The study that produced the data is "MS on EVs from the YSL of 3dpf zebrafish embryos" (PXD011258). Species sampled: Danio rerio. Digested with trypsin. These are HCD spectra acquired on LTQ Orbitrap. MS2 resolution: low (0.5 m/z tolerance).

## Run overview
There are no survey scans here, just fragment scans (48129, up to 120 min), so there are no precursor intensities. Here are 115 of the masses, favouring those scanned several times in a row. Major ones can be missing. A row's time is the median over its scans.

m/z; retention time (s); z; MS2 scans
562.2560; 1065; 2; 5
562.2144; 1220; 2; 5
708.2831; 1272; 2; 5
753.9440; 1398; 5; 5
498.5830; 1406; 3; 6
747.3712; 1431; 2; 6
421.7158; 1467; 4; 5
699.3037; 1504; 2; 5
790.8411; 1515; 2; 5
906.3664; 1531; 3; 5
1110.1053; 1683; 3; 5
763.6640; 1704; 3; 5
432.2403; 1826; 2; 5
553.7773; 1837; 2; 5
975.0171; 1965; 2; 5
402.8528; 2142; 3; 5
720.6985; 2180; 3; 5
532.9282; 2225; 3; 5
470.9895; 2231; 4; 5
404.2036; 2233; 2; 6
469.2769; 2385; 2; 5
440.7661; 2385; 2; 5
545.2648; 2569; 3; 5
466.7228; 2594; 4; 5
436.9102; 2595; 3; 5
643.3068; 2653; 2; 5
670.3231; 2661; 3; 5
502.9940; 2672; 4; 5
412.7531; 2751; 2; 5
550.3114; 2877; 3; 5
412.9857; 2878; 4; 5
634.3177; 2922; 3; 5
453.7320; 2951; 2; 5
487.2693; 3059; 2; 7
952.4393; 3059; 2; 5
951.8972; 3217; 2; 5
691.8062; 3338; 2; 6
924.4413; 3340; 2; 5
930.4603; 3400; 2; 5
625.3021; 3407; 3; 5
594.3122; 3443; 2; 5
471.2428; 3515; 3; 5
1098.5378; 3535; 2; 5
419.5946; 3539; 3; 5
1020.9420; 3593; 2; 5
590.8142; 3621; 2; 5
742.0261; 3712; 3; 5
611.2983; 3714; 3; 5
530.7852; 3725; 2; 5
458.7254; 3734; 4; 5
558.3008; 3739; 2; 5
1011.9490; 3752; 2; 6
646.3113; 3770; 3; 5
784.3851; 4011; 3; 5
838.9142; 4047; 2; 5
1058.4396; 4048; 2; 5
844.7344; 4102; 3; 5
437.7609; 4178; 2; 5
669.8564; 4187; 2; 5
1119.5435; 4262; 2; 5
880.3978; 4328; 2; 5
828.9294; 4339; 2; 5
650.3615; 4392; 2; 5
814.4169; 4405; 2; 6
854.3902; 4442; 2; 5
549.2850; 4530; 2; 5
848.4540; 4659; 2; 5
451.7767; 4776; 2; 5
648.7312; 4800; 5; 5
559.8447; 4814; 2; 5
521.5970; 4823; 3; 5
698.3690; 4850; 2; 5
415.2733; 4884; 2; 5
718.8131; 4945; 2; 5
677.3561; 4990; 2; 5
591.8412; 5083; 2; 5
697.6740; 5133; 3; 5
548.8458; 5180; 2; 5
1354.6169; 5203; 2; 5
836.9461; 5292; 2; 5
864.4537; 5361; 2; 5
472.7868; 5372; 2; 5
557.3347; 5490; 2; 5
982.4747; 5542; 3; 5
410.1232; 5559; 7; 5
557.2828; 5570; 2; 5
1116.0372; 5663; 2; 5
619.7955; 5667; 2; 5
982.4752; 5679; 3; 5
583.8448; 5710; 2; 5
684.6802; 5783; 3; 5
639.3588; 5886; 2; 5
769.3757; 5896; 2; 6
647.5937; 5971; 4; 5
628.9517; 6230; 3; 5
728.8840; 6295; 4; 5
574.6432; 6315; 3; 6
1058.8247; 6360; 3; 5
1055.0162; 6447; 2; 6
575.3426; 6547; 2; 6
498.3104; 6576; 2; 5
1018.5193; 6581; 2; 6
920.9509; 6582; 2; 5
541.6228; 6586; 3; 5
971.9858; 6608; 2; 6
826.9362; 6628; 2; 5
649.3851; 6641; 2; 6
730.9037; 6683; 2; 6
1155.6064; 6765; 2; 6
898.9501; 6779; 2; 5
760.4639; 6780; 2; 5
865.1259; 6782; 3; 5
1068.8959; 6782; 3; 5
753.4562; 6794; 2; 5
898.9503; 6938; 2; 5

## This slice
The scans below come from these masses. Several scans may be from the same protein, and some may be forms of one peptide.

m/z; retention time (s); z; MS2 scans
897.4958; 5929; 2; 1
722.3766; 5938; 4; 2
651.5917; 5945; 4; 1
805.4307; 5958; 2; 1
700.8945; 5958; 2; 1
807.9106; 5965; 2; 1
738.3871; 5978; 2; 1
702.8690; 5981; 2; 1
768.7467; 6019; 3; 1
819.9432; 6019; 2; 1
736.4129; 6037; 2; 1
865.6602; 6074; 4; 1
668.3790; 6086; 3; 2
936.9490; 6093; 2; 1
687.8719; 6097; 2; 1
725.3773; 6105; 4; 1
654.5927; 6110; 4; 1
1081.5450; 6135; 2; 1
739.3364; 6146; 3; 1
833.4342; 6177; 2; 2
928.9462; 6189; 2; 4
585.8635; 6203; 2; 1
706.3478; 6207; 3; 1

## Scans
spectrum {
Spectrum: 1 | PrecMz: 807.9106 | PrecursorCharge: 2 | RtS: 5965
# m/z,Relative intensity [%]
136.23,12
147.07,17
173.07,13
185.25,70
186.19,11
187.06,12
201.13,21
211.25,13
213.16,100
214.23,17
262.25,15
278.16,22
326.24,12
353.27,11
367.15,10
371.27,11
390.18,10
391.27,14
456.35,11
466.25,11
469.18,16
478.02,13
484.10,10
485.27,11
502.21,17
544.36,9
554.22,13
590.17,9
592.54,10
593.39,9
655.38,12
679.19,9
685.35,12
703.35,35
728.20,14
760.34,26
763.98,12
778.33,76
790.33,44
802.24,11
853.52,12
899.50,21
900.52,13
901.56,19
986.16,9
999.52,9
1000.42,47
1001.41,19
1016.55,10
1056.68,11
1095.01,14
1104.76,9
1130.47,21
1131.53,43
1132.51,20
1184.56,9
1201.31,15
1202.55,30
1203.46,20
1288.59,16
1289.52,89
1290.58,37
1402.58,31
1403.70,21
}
Peak assignments: 147.07 y1 | 185.25 a2 | 213.16 b2 | 278.16 y2 | 326.24 b3 | 391.27 y3 | 456.35 a5 | 466.25 b5-H2O | 554.22 y4 | 655.38 y5 | 899.50 y7 | 900.52 y7 iso1 | 1000.42 y8 | 1001.41 y8 iso1 | 1131.53 y9 | 1132.51 y9 iso1 | 1184.56 y10-H2O | 1202.55 y10 | 1203.46 y10 iso1 | 1289.52 y11 | 1290.58 y11 iso1 | 1402.58 y12 | 1403.70 y12 iso1
Proposed peptide: VLLSAMTEN[Deamidated]TYLMK - firm

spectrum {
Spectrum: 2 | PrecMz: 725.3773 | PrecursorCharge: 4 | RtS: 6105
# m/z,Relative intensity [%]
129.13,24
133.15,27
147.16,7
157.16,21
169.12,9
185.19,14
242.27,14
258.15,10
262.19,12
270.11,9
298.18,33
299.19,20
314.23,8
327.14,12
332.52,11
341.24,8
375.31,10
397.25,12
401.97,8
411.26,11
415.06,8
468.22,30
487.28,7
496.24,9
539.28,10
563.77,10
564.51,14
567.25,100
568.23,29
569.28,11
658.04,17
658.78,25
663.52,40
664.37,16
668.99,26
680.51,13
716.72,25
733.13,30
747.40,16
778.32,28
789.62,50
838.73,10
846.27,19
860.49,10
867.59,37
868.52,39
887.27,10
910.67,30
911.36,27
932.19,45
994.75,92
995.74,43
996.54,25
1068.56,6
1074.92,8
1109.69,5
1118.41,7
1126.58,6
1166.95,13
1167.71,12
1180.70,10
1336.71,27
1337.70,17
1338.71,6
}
Peak assignments: 129.13 y1-H2O | 147.16 y1 | 262.19 y2 | 270.11 a2 | 298.18 b2 | 375.31 y3 | 397.25 b3 | 468.22 b4 | 539.28 a5 | 563.77 y10^2 | 567.25 b5 | 568.23 b5 iso1 | 663.52 y18^3 | 668.99 y12^2 | 680.51 b18^3 | 716.72 y19^3 | 733.13 y13^2 | 747.40 y7 | 778.32 y21^3 | 789.62 y14^2 | 846.27 y15^2 | 860.49 y8 | 887.27 b16^2 | 910.67 y16^2 | 911.36 b8 | 994.75 y18^2 | 1074.92 y19^2 | 1126.58 y10 | 1166.95 y21^2 | 1336.71 y12 | 1337.70 y12 iso1
Proposed peptide: HC[Carbamidomethyl]VAVPSC[Carbamidomethyl]PAELLKPIHEITAEAIS[Formyl]K - good

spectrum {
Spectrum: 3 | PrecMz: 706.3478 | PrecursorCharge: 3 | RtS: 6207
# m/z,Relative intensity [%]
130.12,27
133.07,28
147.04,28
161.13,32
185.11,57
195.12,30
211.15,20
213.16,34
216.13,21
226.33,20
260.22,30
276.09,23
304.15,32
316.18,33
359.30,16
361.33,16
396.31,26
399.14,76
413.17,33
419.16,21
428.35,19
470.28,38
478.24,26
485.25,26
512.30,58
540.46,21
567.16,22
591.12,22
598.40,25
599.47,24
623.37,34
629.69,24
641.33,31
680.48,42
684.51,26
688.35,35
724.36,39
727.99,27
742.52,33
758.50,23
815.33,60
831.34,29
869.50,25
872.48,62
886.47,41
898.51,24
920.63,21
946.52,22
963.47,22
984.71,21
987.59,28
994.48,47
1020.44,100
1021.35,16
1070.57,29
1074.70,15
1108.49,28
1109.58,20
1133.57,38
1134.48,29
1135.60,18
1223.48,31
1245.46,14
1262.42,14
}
Peak assignments: 130.12 y1-NH3 | 147.04 y1 | 185.11 a2 | 195.12 b2-H2O | 213.16 b2 | 276.09 y2 | 399.14 b4 | 413.17 y3 | 428.35 b8^2 | 485.25 y9-H2O^2 | 512.30 b5 | 623.37 b6-H2O | 641.33 b6 | 688.35 y12^2 | 724.36 b7-H2O | 742.52 b7 | 815.33 y7 | 869.50 y8-NH3 | 886.47 y8 | 987.59 y9 or y18-H2O^2
Proposed peptide: [Delta:H(2)C(2)]-VSADLETIQM[Oxidation]TASLAMHEK - good

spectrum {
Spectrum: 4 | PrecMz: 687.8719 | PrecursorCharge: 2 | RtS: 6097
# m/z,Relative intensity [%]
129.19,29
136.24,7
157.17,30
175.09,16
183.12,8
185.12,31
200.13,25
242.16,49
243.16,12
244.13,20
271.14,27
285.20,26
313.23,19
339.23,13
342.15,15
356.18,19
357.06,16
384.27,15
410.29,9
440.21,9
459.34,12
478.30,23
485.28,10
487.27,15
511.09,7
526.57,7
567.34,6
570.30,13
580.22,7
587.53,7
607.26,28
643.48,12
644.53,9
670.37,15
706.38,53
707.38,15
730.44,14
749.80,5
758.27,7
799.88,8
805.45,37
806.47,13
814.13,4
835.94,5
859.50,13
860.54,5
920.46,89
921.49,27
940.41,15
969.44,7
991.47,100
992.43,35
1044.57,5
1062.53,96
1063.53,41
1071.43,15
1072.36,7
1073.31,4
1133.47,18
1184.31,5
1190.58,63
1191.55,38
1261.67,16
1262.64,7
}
Peak assignments: 157.17 a2 | 175.09 y1 | 185.12 b2 | 242.16 b3 | 285.20 a4 | 313.23 b4 or y3-H2O | 356.18 a5 | 384.27 b5 | 478.30 y4 | 487.27 y9-H2O^2 | 567.34 y11^2 | 570.30 b7 | 607.26 y5 | 706.38 y6 | 707.38 y6 iso1 | 805.45 y7 | 806.47 y7 iso1 | 920.46 y8 | 921.49 y8 iso1 | 991.47 y9 | 992.43 y9 iso1 | 1062.53 y10 | 1063.53 y10 iso1 | 1133.47 y11 | 1190.58 y12 | 1191.55 y12 iso1 | 1261.67 y13 | 1262.64 y13 iso1
Proposed peptide: LAGAAADVVEFGVR - firm

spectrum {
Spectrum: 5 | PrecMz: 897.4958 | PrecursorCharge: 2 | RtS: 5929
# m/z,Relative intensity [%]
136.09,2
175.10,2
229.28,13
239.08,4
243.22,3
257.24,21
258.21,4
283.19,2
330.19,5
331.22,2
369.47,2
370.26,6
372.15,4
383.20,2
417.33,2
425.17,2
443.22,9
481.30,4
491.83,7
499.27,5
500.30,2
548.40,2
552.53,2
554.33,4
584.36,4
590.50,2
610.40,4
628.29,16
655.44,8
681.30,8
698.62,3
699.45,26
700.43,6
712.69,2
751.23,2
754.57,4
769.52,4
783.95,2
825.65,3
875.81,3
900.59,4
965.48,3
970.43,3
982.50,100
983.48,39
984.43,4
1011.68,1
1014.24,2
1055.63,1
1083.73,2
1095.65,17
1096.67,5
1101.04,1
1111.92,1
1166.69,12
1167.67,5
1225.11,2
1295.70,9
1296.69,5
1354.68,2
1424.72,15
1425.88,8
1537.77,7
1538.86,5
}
Peak assignments: 175.10 y1 | 229.28 a2 | 239.08 b2-H2O | 257.24 b2 | 370.26 b3 | 383.20 y3-NH3 | 443.22 y8^2 | 481.30 b4-H2O | 491.83 y9^2 | 499.27 b4 | 500.30 b4 iso1 | 548.40 y10^2 | 554.33 y5 | 610.40 b5-H2O | 628.29 b5 | 655.44 y6 | 681.30 b6-H2O | 699.45 b6 | 700.43 b6 iso1 | 754.57 y7 | 769.52 y14^2 | 965.48 y9-NH3 | 982.50 y9 | 983.48 y9 iso1 | 1095.65 y10 | 1096.67 y10 iso1 | 1166.69 y11 | 1167.67 y11 iso1 | 1295.70 y12 | 1296.69 y12 iso1 | 1424.72 y13 | 1425.88 y13 iso1 | 1537.77 y14 | 1538.86 y14 iso1
Proposed peptide: [Acetyl]-TIIEEAIPMVTGPKPR - good

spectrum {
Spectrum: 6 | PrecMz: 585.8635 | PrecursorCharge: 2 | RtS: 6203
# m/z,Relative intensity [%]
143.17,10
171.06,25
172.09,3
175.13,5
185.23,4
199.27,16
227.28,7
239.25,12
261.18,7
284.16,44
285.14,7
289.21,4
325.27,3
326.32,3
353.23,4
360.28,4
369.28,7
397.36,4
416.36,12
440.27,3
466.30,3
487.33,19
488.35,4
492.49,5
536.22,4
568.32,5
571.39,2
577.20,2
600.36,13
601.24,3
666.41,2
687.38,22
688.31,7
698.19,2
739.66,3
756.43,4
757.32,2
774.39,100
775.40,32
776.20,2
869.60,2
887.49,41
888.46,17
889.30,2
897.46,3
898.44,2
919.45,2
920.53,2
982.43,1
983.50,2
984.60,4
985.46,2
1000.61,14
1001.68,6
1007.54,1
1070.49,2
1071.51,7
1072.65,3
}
Peak assignments: 143.17 a2 | 171.06 b2 | 175.13 y1 | 284.16 b3 | 369.28 a4 | 397.36 b4 | 416.36 y4 | 466.30 b5-H2O | 487.33 y5 | 488.35 y5 iso1 | 571.39 b6 | 600.36 y6 | 601.24 y6 iso1 | 666.41 b7-H2O | 687.38 y7 | 688.31 y7 iso1 | 756.43 y8-H2O | 774.39 y8 | 775.40 y8 iso1 | 887.49 y9 | 888.46 y9 iso1 | 983.50 y10-NH3 | 1000.61 y10 | 1001.68 y10 iso1
Proposed peptide: VALISSLAGALR - firm

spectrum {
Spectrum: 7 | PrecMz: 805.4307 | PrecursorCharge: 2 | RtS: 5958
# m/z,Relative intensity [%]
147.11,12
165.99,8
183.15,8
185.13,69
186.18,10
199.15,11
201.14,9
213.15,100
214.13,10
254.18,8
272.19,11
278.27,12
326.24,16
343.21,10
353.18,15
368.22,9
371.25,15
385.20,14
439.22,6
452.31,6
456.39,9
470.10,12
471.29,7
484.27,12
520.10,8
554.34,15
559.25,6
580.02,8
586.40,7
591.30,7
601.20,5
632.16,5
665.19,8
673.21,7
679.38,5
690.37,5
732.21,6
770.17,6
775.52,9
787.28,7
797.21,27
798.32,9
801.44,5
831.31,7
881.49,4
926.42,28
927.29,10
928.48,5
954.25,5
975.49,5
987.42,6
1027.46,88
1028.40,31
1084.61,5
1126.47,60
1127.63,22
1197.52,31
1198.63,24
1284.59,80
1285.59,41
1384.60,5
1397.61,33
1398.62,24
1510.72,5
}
Peak assignments: 147.11 y1 | 185.13 a2 | 213.15 b2 | 278.27 y2 | 326.24 b3 | 385.20 a4 | 456.39 a5 | 484.27 b5 | 554.34 y4 | 690.37 y12-H2O^2 | 926.42 y7 | 927.29 y7 iso1 | 1027.46 y8 | 1028.40 y8 iso1 | 1126.47 y9 | 1127.63 y9 iso1 | 1197.52 y10 | 1198.63 y10 iso1 | 1284.59 y11 | 1285.59 y11 iso1 | 1397.61 y12 | 1398.62 y12 iso1 | 1510.72 y13
Proposed peptide: VLLSAVTENT[Formyl]YLMK - good

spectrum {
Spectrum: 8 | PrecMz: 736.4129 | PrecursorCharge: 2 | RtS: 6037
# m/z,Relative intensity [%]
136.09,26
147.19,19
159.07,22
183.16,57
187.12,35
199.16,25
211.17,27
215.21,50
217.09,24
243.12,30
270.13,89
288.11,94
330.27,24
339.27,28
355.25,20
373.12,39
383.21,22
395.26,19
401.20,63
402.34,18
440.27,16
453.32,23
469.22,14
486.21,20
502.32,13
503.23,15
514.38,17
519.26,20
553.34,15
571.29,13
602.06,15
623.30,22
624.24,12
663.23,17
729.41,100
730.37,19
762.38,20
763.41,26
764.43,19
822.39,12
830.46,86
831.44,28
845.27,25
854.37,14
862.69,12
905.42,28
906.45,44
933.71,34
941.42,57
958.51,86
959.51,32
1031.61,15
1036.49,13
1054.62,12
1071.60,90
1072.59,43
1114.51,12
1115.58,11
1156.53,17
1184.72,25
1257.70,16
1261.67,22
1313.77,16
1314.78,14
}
Peak assignments: 147.19 y1 | 159.07 b2 | 270.13 b3-H2O | 288.11 b3 | 373.12 y3-H2O or a4 | 383.21 b4-H2O | 401.20 b4 | 402.34 b4 iso1 | 486.21 a5 | 502.32 y4-NH3 | 514.38 b5 | 519.26 y4 | 729.41 y6 | 730.37 y6 iso1 | 822.39 b8-H2O | 830.46 y7 | 831.44 y7 iso1 | 958.51 y8 | 959.51 y8 iso1 | 1054.62 y9-NH3 | 1071.60 y9 | 1072.59 y9 iso1 | 1184.72 y10 | 1313.77 y11 | 1314.78 y11 iso1
Proposed peptide: ASEILQTPIQLMK - tentative; ASEILQTPLQLMK - tentative
Mass alone cannot separate the I and L versions.

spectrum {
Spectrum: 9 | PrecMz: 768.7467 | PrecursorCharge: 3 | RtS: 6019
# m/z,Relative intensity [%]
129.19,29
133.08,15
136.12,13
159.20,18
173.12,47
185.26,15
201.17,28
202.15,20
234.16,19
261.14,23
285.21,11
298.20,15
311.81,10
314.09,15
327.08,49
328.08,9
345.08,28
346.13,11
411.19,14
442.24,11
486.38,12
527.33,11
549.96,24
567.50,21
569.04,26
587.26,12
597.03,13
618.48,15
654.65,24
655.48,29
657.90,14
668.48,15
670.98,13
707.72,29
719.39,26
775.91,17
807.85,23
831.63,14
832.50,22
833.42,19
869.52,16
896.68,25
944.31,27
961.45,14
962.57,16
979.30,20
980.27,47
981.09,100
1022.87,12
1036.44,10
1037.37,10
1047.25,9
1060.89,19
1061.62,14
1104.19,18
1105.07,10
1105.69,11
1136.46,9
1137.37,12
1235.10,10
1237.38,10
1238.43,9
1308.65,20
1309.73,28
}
Peak assignments: 173.12 b3^2 | 234.16 y2 | 327.08 b3-H2O | 345.08 b3 | 442.24 b4 | 549.96 y10^2 | 618.48 y6 | 707.72 y19^3 | 719.39 y7 | 775.91 y14^2 | 832.50 y8 | 896.68 y16^2 | 944.31 b17^2 | 961.45 y9 | 980.27 y18^2 | 1060.89 y19^2 | 1104.19 y20^2 | 1308.65 y12
Proposed peptide: PSC[Carbamidomethyl]PAELLKPIHEITAEAISK - firm

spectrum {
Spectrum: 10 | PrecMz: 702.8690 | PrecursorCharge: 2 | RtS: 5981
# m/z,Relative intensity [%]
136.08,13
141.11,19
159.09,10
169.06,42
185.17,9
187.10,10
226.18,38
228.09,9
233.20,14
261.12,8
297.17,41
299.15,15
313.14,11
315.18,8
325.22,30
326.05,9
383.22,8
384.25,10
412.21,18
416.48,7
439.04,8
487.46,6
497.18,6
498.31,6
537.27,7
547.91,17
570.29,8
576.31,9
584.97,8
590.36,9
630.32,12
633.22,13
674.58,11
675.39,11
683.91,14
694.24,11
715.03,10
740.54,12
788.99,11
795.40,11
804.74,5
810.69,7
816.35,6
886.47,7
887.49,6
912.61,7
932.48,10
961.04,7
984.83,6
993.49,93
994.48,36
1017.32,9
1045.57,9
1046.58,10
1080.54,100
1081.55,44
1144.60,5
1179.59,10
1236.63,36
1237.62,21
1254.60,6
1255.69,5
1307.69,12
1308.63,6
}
Peak assignments: 136.08 immonium Y | 141.11 a2 | 169.06 b2 | 226.18 b3 | 297.17 a4 | 325.22 b4 | 384.25 a5 | 412.21 b5 | 497.18 y8^2 | 590.36 y10^2 | 795.40 y6 | 993.49 y8 | 994.48 y8 iso1 | 1080.54 y9 | 1081.55 y9 iso1 | 1179.59 y10 | 1236.63 y11 | 1237.62 y11 iso1 | 1307.69 y12 | 1308.63 y12 iso1
Proposed peptide: PAGVSPTVMNLYR - firm

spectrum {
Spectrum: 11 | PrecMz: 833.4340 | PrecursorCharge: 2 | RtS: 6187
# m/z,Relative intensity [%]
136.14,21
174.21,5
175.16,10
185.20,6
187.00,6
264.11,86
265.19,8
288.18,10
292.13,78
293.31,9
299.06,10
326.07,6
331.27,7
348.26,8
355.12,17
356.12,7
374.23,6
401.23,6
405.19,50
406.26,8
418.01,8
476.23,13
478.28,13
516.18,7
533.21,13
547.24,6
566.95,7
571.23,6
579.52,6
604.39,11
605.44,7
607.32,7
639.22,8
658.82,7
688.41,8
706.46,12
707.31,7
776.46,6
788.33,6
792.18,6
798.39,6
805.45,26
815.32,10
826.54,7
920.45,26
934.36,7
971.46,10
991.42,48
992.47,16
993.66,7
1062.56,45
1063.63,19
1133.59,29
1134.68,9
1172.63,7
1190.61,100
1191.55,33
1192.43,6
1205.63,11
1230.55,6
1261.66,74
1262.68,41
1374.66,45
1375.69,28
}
Against scan 4, this peptide measures about 291.12 Da heavier. The peaks in common include scan 4's y6, y7, y8, y9, y10, y11, y12 and y13. Moved by the same mass: that scan's b2 to 476.23 (b4 here), b3 to 533.21 (b5 here).
Peak assignments: 136.14 immonium Y | 175.16 y1 | 264.11 a2 | 292.13 b2 | 331.27 y3 | 405.19 b3 | 406.26 b3 iso1 | 476.23 b4 | 478.28 y4 | 533.21 b5 | 604.39 b6 | 607.32 y5 | 688.41 y6-H2O | 706.46 y6 | 707.31 y6 iso1 | 805.45 y7 | 920.45 y8 | 991.42 y9 | 992.47 y9 iso1 | 1062.56 y10 | 1063.63 y10 iso1 | 1133.59 y11 | 1134.68 y11 iso1 | 1172.63 y12-H2O | 1190.61 y12 | 1191.55 y12 iso1 | 1261.66 y13 | 1262.68 y13 iso1 | 1374.66 y14 | 1375.69 y14 iso1
Proposed peptide: [Carbamidomethyl]-AYLAGAAADVVEFGVR - fair

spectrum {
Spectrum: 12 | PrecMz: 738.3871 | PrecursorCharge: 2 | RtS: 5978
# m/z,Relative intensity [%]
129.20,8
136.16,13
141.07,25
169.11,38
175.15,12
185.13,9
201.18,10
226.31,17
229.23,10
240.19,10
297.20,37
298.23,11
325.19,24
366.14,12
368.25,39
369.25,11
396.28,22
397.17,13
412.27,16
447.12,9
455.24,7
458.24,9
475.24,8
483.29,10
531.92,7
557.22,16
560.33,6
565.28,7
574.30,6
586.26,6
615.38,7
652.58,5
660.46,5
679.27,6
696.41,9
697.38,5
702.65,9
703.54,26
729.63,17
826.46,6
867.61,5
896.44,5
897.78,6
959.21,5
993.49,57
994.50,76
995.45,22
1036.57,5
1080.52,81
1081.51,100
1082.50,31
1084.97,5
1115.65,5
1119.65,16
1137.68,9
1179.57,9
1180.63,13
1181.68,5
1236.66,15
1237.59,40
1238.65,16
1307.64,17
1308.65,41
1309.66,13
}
Relative to scan 10, the neutral mass is about 71.04 Da heavier. Recurring here: that scan's y8, y9, y10, y11 and y12. Moved by the same mass: scan 10's b2 to 240.19 (b3 here), b3 to 297.20 (b4 here), b4 to 396.28 (b5 here), b5 to 483.29 (b6 here).
Peak assignments: 136.16 immonium Y | 141.07 a2 | 169.11 b2 | 175.15 y1 | 240.19 b3 | 297.20 b4 | 368.25 a5 | 396.28 b5 | 455.24 a6 | 483.29 b6 | 531.92 y9-H2O^2 | 565.28 y4 | 679.27 y5-NH3 | 696.41 y5 | 697.38 y5 iso1 | 729.63 p-H2O^2 | 896.44 y7 | 993.49 y8 | 1080.52 y9 | 1179.57 y10 | 1236.66 y11 | 1307.64 y12
Proposed peptide: APAGVSPTVMNLYR - firm

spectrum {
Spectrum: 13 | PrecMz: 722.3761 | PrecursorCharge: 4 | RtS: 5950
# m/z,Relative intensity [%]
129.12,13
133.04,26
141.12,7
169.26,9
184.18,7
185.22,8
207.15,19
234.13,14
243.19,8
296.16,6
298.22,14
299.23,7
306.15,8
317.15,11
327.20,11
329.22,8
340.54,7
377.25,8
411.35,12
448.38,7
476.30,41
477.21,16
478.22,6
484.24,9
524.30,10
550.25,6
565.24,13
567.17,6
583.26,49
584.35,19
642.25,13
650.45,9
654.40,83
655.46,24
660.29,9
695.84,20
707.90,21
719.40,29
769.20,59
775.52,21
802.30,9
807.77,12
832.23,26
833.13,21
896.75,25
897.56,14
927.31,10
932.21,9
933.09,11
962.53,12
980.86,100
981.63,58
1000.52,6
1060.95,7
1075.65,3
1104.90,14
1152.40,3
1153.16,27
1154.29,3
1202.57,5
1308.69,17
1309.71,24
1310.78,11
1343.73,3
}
Relative to scan 9, this peptide measures about 582.26 Da heavier. Shared peaks include scan 9's y2, y7, y10^2, y12, y14^2 and y16^2. Moved by the same mass: that scan's b3 to 927.31 (b8 here).
Peak assignments: 129.12 y1-H2O | 207.15 b3^2 | 234.13 y2 | 296.16 b2-H2O | 329.22 y3-H2O | 340.54 b6^2 | 484.24 b4 | 550.25 y10^2 | 565.24 b5-H2O | 583.26 b5 | 584.35 b5 iso1 | 654.40 y18^3 | 719.40 y7 | 769.20 y21^3 | 775.52 y14^2 | 832.23 y15^2 | 896.75 y16^2 | 927.31 b8 | 932.21 y17^2 | 980.86 y18^2 | 1075.65 b19-H2O^2 | 1202.57 y22^2 | 1308.69 y12
Proposed peptide: H[Oxidation]C[Carbamidomethyl]VAVPSC[Carbamidomethyl]PAELLKPIHEITAEAISK - tentative

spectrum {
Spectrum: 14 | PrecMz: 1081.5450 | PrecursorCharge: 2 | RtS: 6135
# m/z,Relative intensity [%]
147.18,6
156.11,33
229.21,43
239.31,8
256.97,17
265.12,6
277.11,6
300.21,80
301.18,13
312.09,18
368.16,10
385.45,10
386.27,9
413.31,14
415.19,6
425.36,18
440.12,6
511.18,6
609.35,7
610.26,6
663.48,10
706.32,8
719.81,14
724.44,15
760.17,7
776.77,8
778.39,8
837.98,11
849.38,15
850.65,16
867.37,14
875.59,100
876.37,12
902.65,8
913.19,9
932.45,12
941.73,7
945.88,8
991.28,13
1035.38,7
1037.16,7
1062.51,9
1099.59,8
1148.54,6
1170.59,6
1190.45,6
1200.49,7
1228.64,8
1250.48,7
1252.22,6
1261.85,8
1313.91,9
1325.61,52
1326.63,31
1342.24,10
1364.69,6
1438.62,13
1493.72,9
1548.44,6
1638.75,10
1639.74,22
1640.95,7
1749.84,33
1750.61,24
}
Peak assignments: 156.11 y1 | 229.21 b2 | 256.97 y2 | 300.21 b3 | 368.16 y3-H2O | 413.31 b4 | 609.35 b6 | 663.48 y12^2 | 706.32 b7-H2O | 719.81 y13^2 | 724.44 b7 | 778.39 y7 | 849.38 y8 | 875.59 y16^2 | 932.45 y17^2 | 1099.59 y10 | 1228.64 y11 | 1313.91 b12 | 1325.61 y12 | 1326.63 y12 iso1 | 1438.62 y13 | 1749.84 y16
Proposed peptide: VEALPVDLPEHIASASFETH - firm

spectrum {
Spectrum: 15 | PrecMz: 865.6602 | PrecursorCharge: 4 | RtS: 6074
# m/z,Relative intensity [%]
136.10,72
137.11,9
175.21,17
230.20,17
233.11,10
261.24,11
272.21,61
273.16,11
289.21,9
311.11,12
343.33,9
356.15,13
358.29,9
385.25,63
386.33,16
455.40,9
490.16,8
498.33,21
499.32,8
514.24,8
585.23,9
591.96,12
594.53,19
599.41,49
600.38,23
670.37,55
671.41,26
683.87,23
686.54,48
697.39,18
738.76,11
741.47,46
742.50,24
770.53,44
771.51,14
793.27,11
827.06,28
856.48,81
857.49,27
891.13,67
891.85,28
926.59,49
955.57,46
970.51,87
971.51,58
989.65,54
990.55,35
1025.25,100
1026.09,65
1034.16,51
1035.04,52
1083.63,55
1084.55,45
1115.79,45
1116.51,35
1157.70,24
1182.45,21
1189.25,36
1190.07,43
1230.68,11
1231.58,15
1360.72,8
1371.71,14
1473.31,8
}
Peak assignments: 136.10 immonium Y | 175.21 y1 | 272.21 y2 | 356.15 b3 | 385.25 y3 | 386.33 y3 iso1 | 498.33 y4 | 499.32 y4 iso1 | 594.53 b15^3 | 599.41 y5 | 600.38 y5 iso1 | 670.37 y6 | 671.41 y6 iso1 | 697.39 y12^2 | 741.47 y7 | 742.50 y7 iso1 | 770.53 b12^2 | 793.27 b21^3 | 827.06 b13^2 | 856.48 y8 | 857.49 y8 iso1 | 891.13 b15^2 | 926.59 b16^2 | 970.51 y9 | 971.51 y9 iso1 | 989.65 b18-H2O^2 | 1034.16 b19^2 | 1083.63 y10 | 1084.55 y10 iso1 | 1115.79 b20^2 | 1182.45 y23^2 | 1189.25 b21^2 | 1230.68 y11
Proposed peptide: AFHM[Dioxidation]DYYHTPLMIGAAGSAYM[Oxidation]INDAATILPR - tentative; AFHMDYYHTPLM[Dioxidation]IGAAGSAYM[Oxidation]INDAATILPR - speculative
The peaks do not settle the modification site.

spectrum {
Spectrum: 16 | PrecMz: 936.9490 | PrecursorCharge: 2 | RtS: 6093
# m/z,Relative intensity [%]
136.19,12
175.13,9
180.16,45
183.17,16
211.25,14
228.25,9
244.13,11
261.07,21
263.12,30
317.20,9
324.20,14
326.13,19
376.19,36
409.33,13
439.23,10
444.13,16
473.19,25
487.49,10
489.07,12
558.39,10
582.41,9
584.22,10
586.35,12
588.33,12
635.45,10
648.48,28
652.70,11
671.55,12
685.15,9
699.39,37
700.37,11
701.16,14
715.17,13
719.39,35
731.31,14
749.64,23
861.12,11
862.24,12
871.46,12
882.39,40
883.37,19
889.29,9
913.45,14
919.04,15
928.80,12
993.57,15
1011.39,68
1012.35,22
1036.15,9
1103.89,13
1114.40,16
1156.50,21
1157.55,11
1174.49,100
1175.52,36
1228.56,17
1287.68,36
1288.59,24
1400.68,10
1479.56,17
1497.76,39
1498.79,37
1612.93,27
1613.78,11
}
Peak assignments: 136.19 immonium Y | 175.13 y1 | 244.13 b2-NH3 | 261.07 b2 | 376.19 b3 | 473.19 b4 | 558.39 a5 | 586.35 b5 | 635.45 y10-H2O^2 | 699.39 b6 | 700.37 b6 iso1 | 701.16 y11^2 | 719.39 y6 | 749.64 y12^2 | 871.46 y14-H2O^2 | 882.39 y7 | 883.37 y7 iso1 | 1011.39 y8 | 1012.35 y8 iso1 | 1156.50 y9-H2O | 1174.49 y9 | 1175.52 y9 iso1 | 1287.68 y10 | 1288.59 y10 iso1 | 1400.68 y11 | 1497.76 y12 | 1498.79 y12 iso1 | 1612.93 y13 | 1613.78 y13 iso1
Proposed peptide: LM[Oxidation]DPLLYEYAGTW[Dioxidation]PR - good

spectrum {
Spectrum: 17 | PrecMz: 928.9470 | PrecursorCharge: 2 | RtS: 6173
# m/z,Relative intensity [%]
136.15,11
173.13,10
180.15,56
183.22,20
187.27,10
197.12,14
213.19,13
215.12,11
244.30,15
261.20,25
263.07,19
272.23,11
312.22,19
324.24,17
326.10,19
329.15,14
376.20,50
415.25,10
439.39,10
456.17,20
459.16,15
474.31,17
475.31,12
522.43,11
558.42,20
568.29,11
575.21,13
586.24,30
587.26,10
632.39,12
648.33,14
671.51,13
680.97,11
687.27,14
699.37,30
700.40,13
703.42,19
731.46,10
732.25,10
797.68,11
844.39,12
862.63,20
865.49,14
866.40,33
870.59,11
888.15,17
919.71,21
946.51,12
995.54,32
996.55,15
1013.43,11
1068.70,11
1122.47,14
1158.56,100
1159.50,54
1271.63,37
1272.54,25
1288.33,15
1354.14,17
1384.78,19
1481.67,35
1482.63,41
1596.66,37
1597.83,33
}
Relative to scan 16, this peptide measures about 16.00 Da lighter. The peaks in common include scan 16's b2, b3, b5 and b6. Shifted by that mass: scan 16's y6 to 703.42, y7 to 866.40, y8 to 995.54, y9 to 1158.56, y10 to 1271.63.
Peak assignments: 136.15 immonium Y | 261.20 b2 | 272.23 y2 | 376.20 b3 | 474.31 y3 | 568.29 b5-H2O | 575.21 y4 | 586.24 b5 | 587.26 b5 iso1 | 632.39 y5 | 671.51 a6 | 699.37 b6 | 700.40 b6 iso1 | 703.42 y6 | 844.39 b7-H2O | 862.63 b7 | 866.40 y7 | 995.54 y8 | 996.55 y8 iso1 | 1158.56 y9 | 1159.50 y9 iso1 | 1271.63 y10 | 1272.54 y10 iso1 | 1384.78 y11 | 1481.67 y12 | 1596.66 y13 | 1597.83 y13 iso1
Proposed peptide: LM[Oxidation]DPLLYEYAGTW[Oxidation]PR - good

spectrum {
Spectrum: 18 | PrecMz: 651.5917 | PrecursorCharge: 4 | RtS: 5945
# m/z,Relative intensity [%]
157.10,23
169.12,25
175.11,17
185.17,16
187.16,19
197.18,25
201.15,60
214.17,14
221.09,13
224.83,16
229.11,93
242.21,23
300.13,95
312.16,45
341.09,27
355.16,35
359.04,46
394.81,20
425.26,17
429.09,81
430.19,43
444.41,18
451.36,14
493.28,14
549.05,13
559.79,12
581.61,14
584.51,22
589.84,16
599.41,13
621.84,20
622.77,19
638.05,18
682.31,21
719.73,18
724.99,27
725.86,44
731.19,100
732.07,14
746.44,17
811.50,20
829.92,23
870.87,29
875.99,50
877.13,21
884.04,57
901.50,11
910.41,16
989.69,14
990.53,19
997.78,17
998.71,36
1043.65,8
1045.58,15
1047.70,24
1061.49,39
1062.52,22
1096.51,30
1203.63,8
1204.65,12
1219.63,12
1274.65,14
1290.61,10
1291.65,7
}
Peak assignments: 157.10 y1-H2O | 175.11 y1 | 187.16 y3^2 | 201.15 a2 | 229.11 b2 | 300.13 b3 | 355.16 y3-H2O | 444.41 y4 | 589.84 y16^3 | 638.05 y12^2 | 682.31 y6 | 731.19 y20^3 | 811.50 y7 | 884.04 y16^2 | 1045.58 y9 | 1047.70 y19^2 | 1061.49 b10-H2O | 1062.52 b10-H2O iso1 | 1096.51 y20^2 | 1203.63 y11 | 1274.65 y12
Proposed peptide: VEALPVDLP[Oxidation]EHIASASFETHAVVR - speculative; VEALPVDLPEH[Oxidation]IASASFETHAVVR - speculative; VEALP[Oxidation]VDLPEHIASASFETHAVVR - speculative
The peaks do not settle the modification site.

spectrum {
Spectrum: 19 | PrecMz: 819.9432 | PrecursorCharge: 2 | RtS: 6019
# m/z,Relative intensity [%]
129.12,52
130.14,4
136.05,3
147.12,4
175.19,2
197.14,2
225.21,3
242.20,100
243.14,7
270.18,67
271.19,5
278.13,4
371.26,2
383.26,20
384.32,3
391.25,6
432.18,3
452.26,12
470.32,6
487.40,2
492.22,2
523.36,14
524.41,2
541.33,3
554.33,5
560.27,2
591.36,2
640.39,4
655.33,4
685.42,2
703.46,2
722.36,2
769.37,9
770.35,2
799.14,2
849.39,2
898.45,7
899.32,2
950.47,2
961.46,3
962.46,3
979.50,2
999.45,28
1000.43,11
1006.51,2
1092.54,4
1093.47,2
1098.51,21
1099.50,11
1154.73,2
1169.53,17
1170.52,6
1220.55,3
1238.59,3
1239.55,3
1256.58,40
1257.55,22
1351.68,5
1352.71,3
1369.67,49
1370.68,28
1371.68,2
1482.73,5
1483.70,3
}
Peak assignments: 129.12 a1 | 136.05 immonium Y | 147.12 y1 | 242.20 a2 | 270.18 b2 | 278.13 y2 | 383.26 b3 | 384.32 b3 iso1 | 391.25 y3 | 452.26 b4-H2O | 470.32 b4 | 523.36 b5-H2O | 524.41 b5-H2O iso1 | 541.33 b5 | 554.33 y4 | 640.39 b6 | 655.33 y5 | 769.37 y6 | 770.35 y6 iso1 | 898.45 y7 | 899.32 y7 iso1 | 999.45 y8 | 1000.43 y8 iso1 | 1098.51 y9 | 1099.50 y9 iso1 | 1169.53 y10 | 1170.52 y10 iso1 | 1220.55 a11 | 1238.59 y11-H2O | 1256.58 y11 | 1257.55 y11 iso1 | 1351.68 y12-H2O | 1369.67 y12 | 1370.68 y12 iso1 | 1482.73 y13 | 1483.70 y13 iso1
Proposed peptide: [Carbamidomethyl]-VLLSAVTENTYLMK - tentative

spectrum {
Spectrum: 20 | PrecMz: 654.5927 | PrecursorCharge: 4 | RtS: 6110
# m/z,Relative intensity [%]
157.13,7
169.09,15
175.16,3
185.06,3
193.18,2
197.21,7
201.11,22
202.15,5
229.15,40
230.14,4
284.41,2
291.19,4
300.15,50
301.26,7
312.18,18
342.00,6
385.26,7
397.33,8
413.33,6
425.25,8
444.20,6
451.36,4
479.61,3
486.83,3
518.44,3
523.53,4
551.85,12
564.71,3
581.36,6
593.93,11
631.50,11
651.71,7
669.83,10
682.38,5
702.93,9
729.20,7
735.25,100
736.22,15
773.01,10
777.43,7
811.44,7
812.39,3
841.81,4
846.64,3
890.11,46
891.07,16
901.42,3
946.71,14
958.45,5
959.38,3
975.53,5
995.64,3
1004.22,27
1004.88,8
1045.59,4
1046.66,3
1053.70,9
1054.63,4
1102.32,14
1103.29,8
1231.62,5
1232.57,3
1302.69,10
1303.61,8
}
Compared with scan 14, the neutral mass is about 453.27 Da heavier. The peaks in common include that scan's b2, b3 and b4. Moved by the same mass, divided by the ion's charge: scan 14's y7 to 1231.62 (y11 here), y8 to 1302.69 (y12 here), y12^2 to 890.11 (y16^2 here), y13^2 to 946.71 (y17^2 here), y16^2 to 1102.32 (y20^2 here).
Peak assignments: 157.13 y1-H2O | 175.16 y1 | 201.11 a2 | 229.15 b2 | 291.19 y5^2 | 300.15 b3 | 413.33 b4 | 444.20 y4 | 581.36 y5 | 593.93 y16^3 | 631.50 y17^3 | 669.83 y18^3 | 682.38 y6 | 702.93 y19^3 | 735.25 y20^3 | 773.01 y21^3 | 811.44 y7 | 812.39 y7 iso1 | 890.11 y16^2 | 946.71 y17^2 | 1004.22 y18^2 | 1053.70 y19^2 | 1102.32 y20^2 | 1231.62 y11 | 1232.57 y11 iso1 | 1302.69 y12 | 1303.61 y12 iso1
Proposed peptide: VEALPVDLPEHIAS[Formyl]ASFETHAVVR - fair; VEALPVDLPEHIASAS[Formyl]FETHAVVR - speculative
The peaks do not settle the modification site.

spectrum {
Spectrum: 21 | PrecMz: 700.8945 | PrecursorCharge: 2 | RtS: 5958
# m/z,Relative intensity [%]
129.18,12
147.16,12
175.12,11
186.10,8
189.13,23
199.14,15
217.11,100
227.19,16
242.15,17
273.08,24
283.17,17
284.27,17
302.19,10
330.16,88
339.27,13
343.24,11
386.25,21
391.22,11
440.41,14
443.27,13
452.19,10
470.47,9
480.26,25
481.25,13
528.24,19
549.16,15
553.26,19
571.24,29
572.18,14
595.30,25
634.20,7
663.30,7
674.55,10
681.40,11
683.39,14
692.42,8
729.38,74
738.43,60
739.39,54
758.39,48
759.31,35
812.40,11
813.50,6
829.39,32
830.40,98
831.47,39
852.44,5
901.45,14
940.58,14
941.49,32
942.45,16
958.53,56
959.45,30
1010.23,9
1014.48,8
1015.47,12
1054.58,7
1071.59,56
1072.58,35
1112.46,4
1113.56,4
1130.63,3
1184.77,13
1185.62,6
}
Peak assignments: 147.16 y1 | 189.13 a2 | 199.14 b2-H2O | 217.11 b2 | 302.19 a3 | 330.16 b3 | 391.22 y3 | 443.27 b4 | 553.26 b5-H2O | 571.24 b5 | 572.18 b5 iso1 | 729.38 y6 | 812.40 y7-H2O | 830.40 y7 | 831.47 y7 iso1 | 941.49 y8-NH3 | 942.45 y8-NH3 iso1 | 958.53 y8 | 959.45 y8 iso1 | 1054.58 y9-NH3 | 1071.59 y9 | 1072.58 y9 iso1 | 1184.77 y10 | 1185.62 y10 iso1
Proposed peptide: SEILQTPIQLMK - tentative; SEILQTPLQLMK - tentative
Mass alone cannot separate the I and L versions.

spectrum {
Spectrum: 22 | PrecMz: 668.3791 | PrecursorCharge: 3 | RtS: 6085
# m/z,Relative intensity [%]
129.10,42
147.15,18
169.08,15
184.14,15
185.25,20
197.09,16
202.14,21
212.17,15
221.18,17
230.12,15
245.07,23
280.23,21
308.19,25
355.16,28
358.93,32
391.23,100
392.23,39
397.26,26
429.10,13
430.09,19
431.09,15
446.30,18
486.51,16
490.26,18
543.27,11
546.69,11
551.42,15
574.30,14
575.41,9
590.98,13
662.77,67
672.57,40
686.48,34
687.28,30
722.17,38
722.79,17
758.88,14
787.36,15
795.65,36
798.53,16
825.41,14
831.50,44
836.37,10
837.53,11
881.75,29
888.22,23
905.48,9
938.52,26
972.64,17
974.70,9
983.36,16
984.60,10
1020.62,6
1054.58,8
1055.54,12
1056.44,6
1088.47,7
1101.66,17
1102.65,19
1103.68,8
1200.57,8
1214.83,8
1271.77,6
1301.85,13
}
Peak assignments: 129.10 y1-H2O | 147.15 y1 | 202.14 a2 | 212.17 b2-H2O | 230.12 b2 | 391.23 y3 | 397.26 b4-NH3 | 490.26 y4 | 543.27 b5-H2O | 551.42 y9^2 | 662.77 p-H2O^3 | 672.57 y11^2 | 686.48 y6 | 722.17 y12^2 | 787.36 y7 | 795.65 y13^2 | 938.52 y16^2 | 972.64 y8 | 1101.66 y9 | 1214.83 y10
Proposed peptide: QTLAFVEIEK[Carbamidomethyl]TPVVPFK - fair

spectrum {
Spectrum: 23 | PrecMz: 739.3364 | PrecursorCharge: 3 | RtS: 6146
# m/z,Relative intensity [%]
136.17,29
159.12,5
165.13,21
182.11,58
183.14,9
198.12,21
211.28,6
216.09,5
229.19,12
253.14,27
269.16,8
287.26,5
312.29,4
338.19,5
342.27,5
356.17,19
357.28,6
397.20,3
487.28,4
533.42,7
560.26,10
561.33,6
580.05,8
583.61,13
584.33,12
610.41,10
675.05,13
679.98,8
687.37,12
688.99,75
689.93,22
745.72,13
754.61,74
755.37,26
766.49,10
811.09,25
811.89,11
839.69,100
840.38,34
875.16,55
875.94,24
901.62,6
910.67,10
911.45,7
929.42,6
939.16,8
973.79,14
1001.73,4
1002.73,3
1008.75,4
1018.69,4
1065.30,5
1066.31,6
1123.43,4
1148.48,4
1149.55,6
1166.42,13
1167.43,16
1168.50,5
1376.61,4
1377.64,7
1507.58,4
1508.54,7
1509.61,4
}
Peak assignments: 136.17 immonium Y | 182.11 y1 | 253.14 y2 | 338.19 b3-H2O | 356.17 b3 | 357.28 b3 iso1 | 397.20 y4 | 487.28 b4 | 533.42 b8^2 | 560.26 b14^3 | 583.61 b15^3 or b9^2 | 679.98 b11-H2O^2 | 688.99 b11^2 | 754.61 b12^2 | 811.09 b13^2 | 839.69 b14^2 | 840.38 y9 | 875.16 b15^2 | 910.67 b16^2 | 939.16 b17^2 | 1065.30 b8 | 1148.48 b9-H2O | 1166.42 b9 | 1376.61 b11 | 1507.58 b12
Proposed peptide: AFHMDYYHTPLMIGAAGSAY - firm

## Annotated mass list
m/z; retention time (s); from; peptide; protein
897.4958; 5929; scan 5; [Acetyl]-TIIEEAIPMVTGPKPR; a variant or close relative of vtg1
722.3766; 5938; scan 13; H[Oxidation]C[Carbamidomethyl]VAVPSC[Carbamidomethyl]PAELLKPIHEITAEAISK (uncertain); a variant or close relative of vtg1, if the peptide is right
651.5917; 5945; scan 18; VEALPVDLP[Oxidation]EHIASASFETHAVVR (only a guess); a variant or close relative of vtg1, if the peptide is right
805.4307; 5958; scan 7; VLLSAVTENT[Formyl]YLMK; a variant or close relative of vtg1
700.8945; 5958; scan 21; SEILQTPIQLMK (I or L uncertain); a variant or close relative of vtg1
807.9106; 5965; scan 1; VLLSAMTEN[Deamidated]TYLMK; a variant or close relative of vtg1
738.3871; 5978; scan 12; APAGVSPTVMNLYR; a variant or close relative of vtg1
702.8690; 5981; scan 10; PAGVSPTVMNLYR; a variant or close relative of vtg1
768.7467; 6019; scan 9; PSC[Carbamidomethyl]PAELLKPIHEITAEAISK; a variant or close relative of vtg1
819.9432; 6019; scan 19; [Carbamidomethyl]-VLLSAVTENTYLMK (only a guess); a variant or close relative of vtg1, if the peptide is right
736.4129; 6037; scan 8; ASEILQTPIQLMK (I or L uncertain); a variant or close relative of vtg1
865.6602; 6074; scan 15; AFHM[Dioxidation]DYYHTPLMIGAAGSAYM[Oxidation]INDAATILPR (site uncertain); a variant or close relative of vtg1
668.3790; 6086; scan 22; QTLAFVEIEK[Carbamidomethyl]TPVVPFK (uncertain); a variant or close relative of vtg1, if the peptide is right
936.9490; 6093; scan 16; LM[Oxidation]DPLLYEYAGTW[Dioxidation]PR; a variant or close relative of vtg1
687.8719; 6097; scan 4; LAGAAADVVEFGVR; a variant or close relative of vtg1
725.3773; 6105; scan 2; HC[Carbamidomethyl]VAVPSC[Carbamidomethyl]PAELLKPIHEITAEAIS[Formyl]K; a variant or close relative of vtg1
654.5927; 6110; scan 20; VEALPVDLPEHIAS[Formyl]ASFETHAVVR (site uncertain); a variant or close relative of vtg1
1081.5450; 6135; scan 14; VEALPVDLPEHIASASFETH; a variant or close relative of vtg1
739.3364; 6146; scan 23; AFHMDYYHTPLMIGAAGSAY; a variant or close relative of vtg1
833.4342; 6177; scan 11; [Carbamidomethyl]-AYLAGAAADVVEFGVR (uncertain); a variant or close relative of vtg1, if the peptide is right
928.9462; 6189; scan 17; LM[Oxidation]DPLLYEYAGTW[Oxidation]PR; a variant or close relative of vtg1
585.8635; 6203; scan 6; VALISSLAGALR; a variant or close relative of vtg1
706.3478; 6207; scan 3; [Delta:H(2)C(2)]-VSADLETIQM[Oxidation]TASLAMHEK; a variant or close relative of vtg1

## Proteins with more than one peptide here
- Scans 1, 2, 3, 4, 5, 6, 7, 8, 9, 10, 12, 14, 15, 16, 17, 20, 21 and 23: 17 peptides of Vitellogenin 1 (vtg1, Q1LWN2) or of its close relatives. Scans 11, 13, 18, 19 and 22 may belong here too.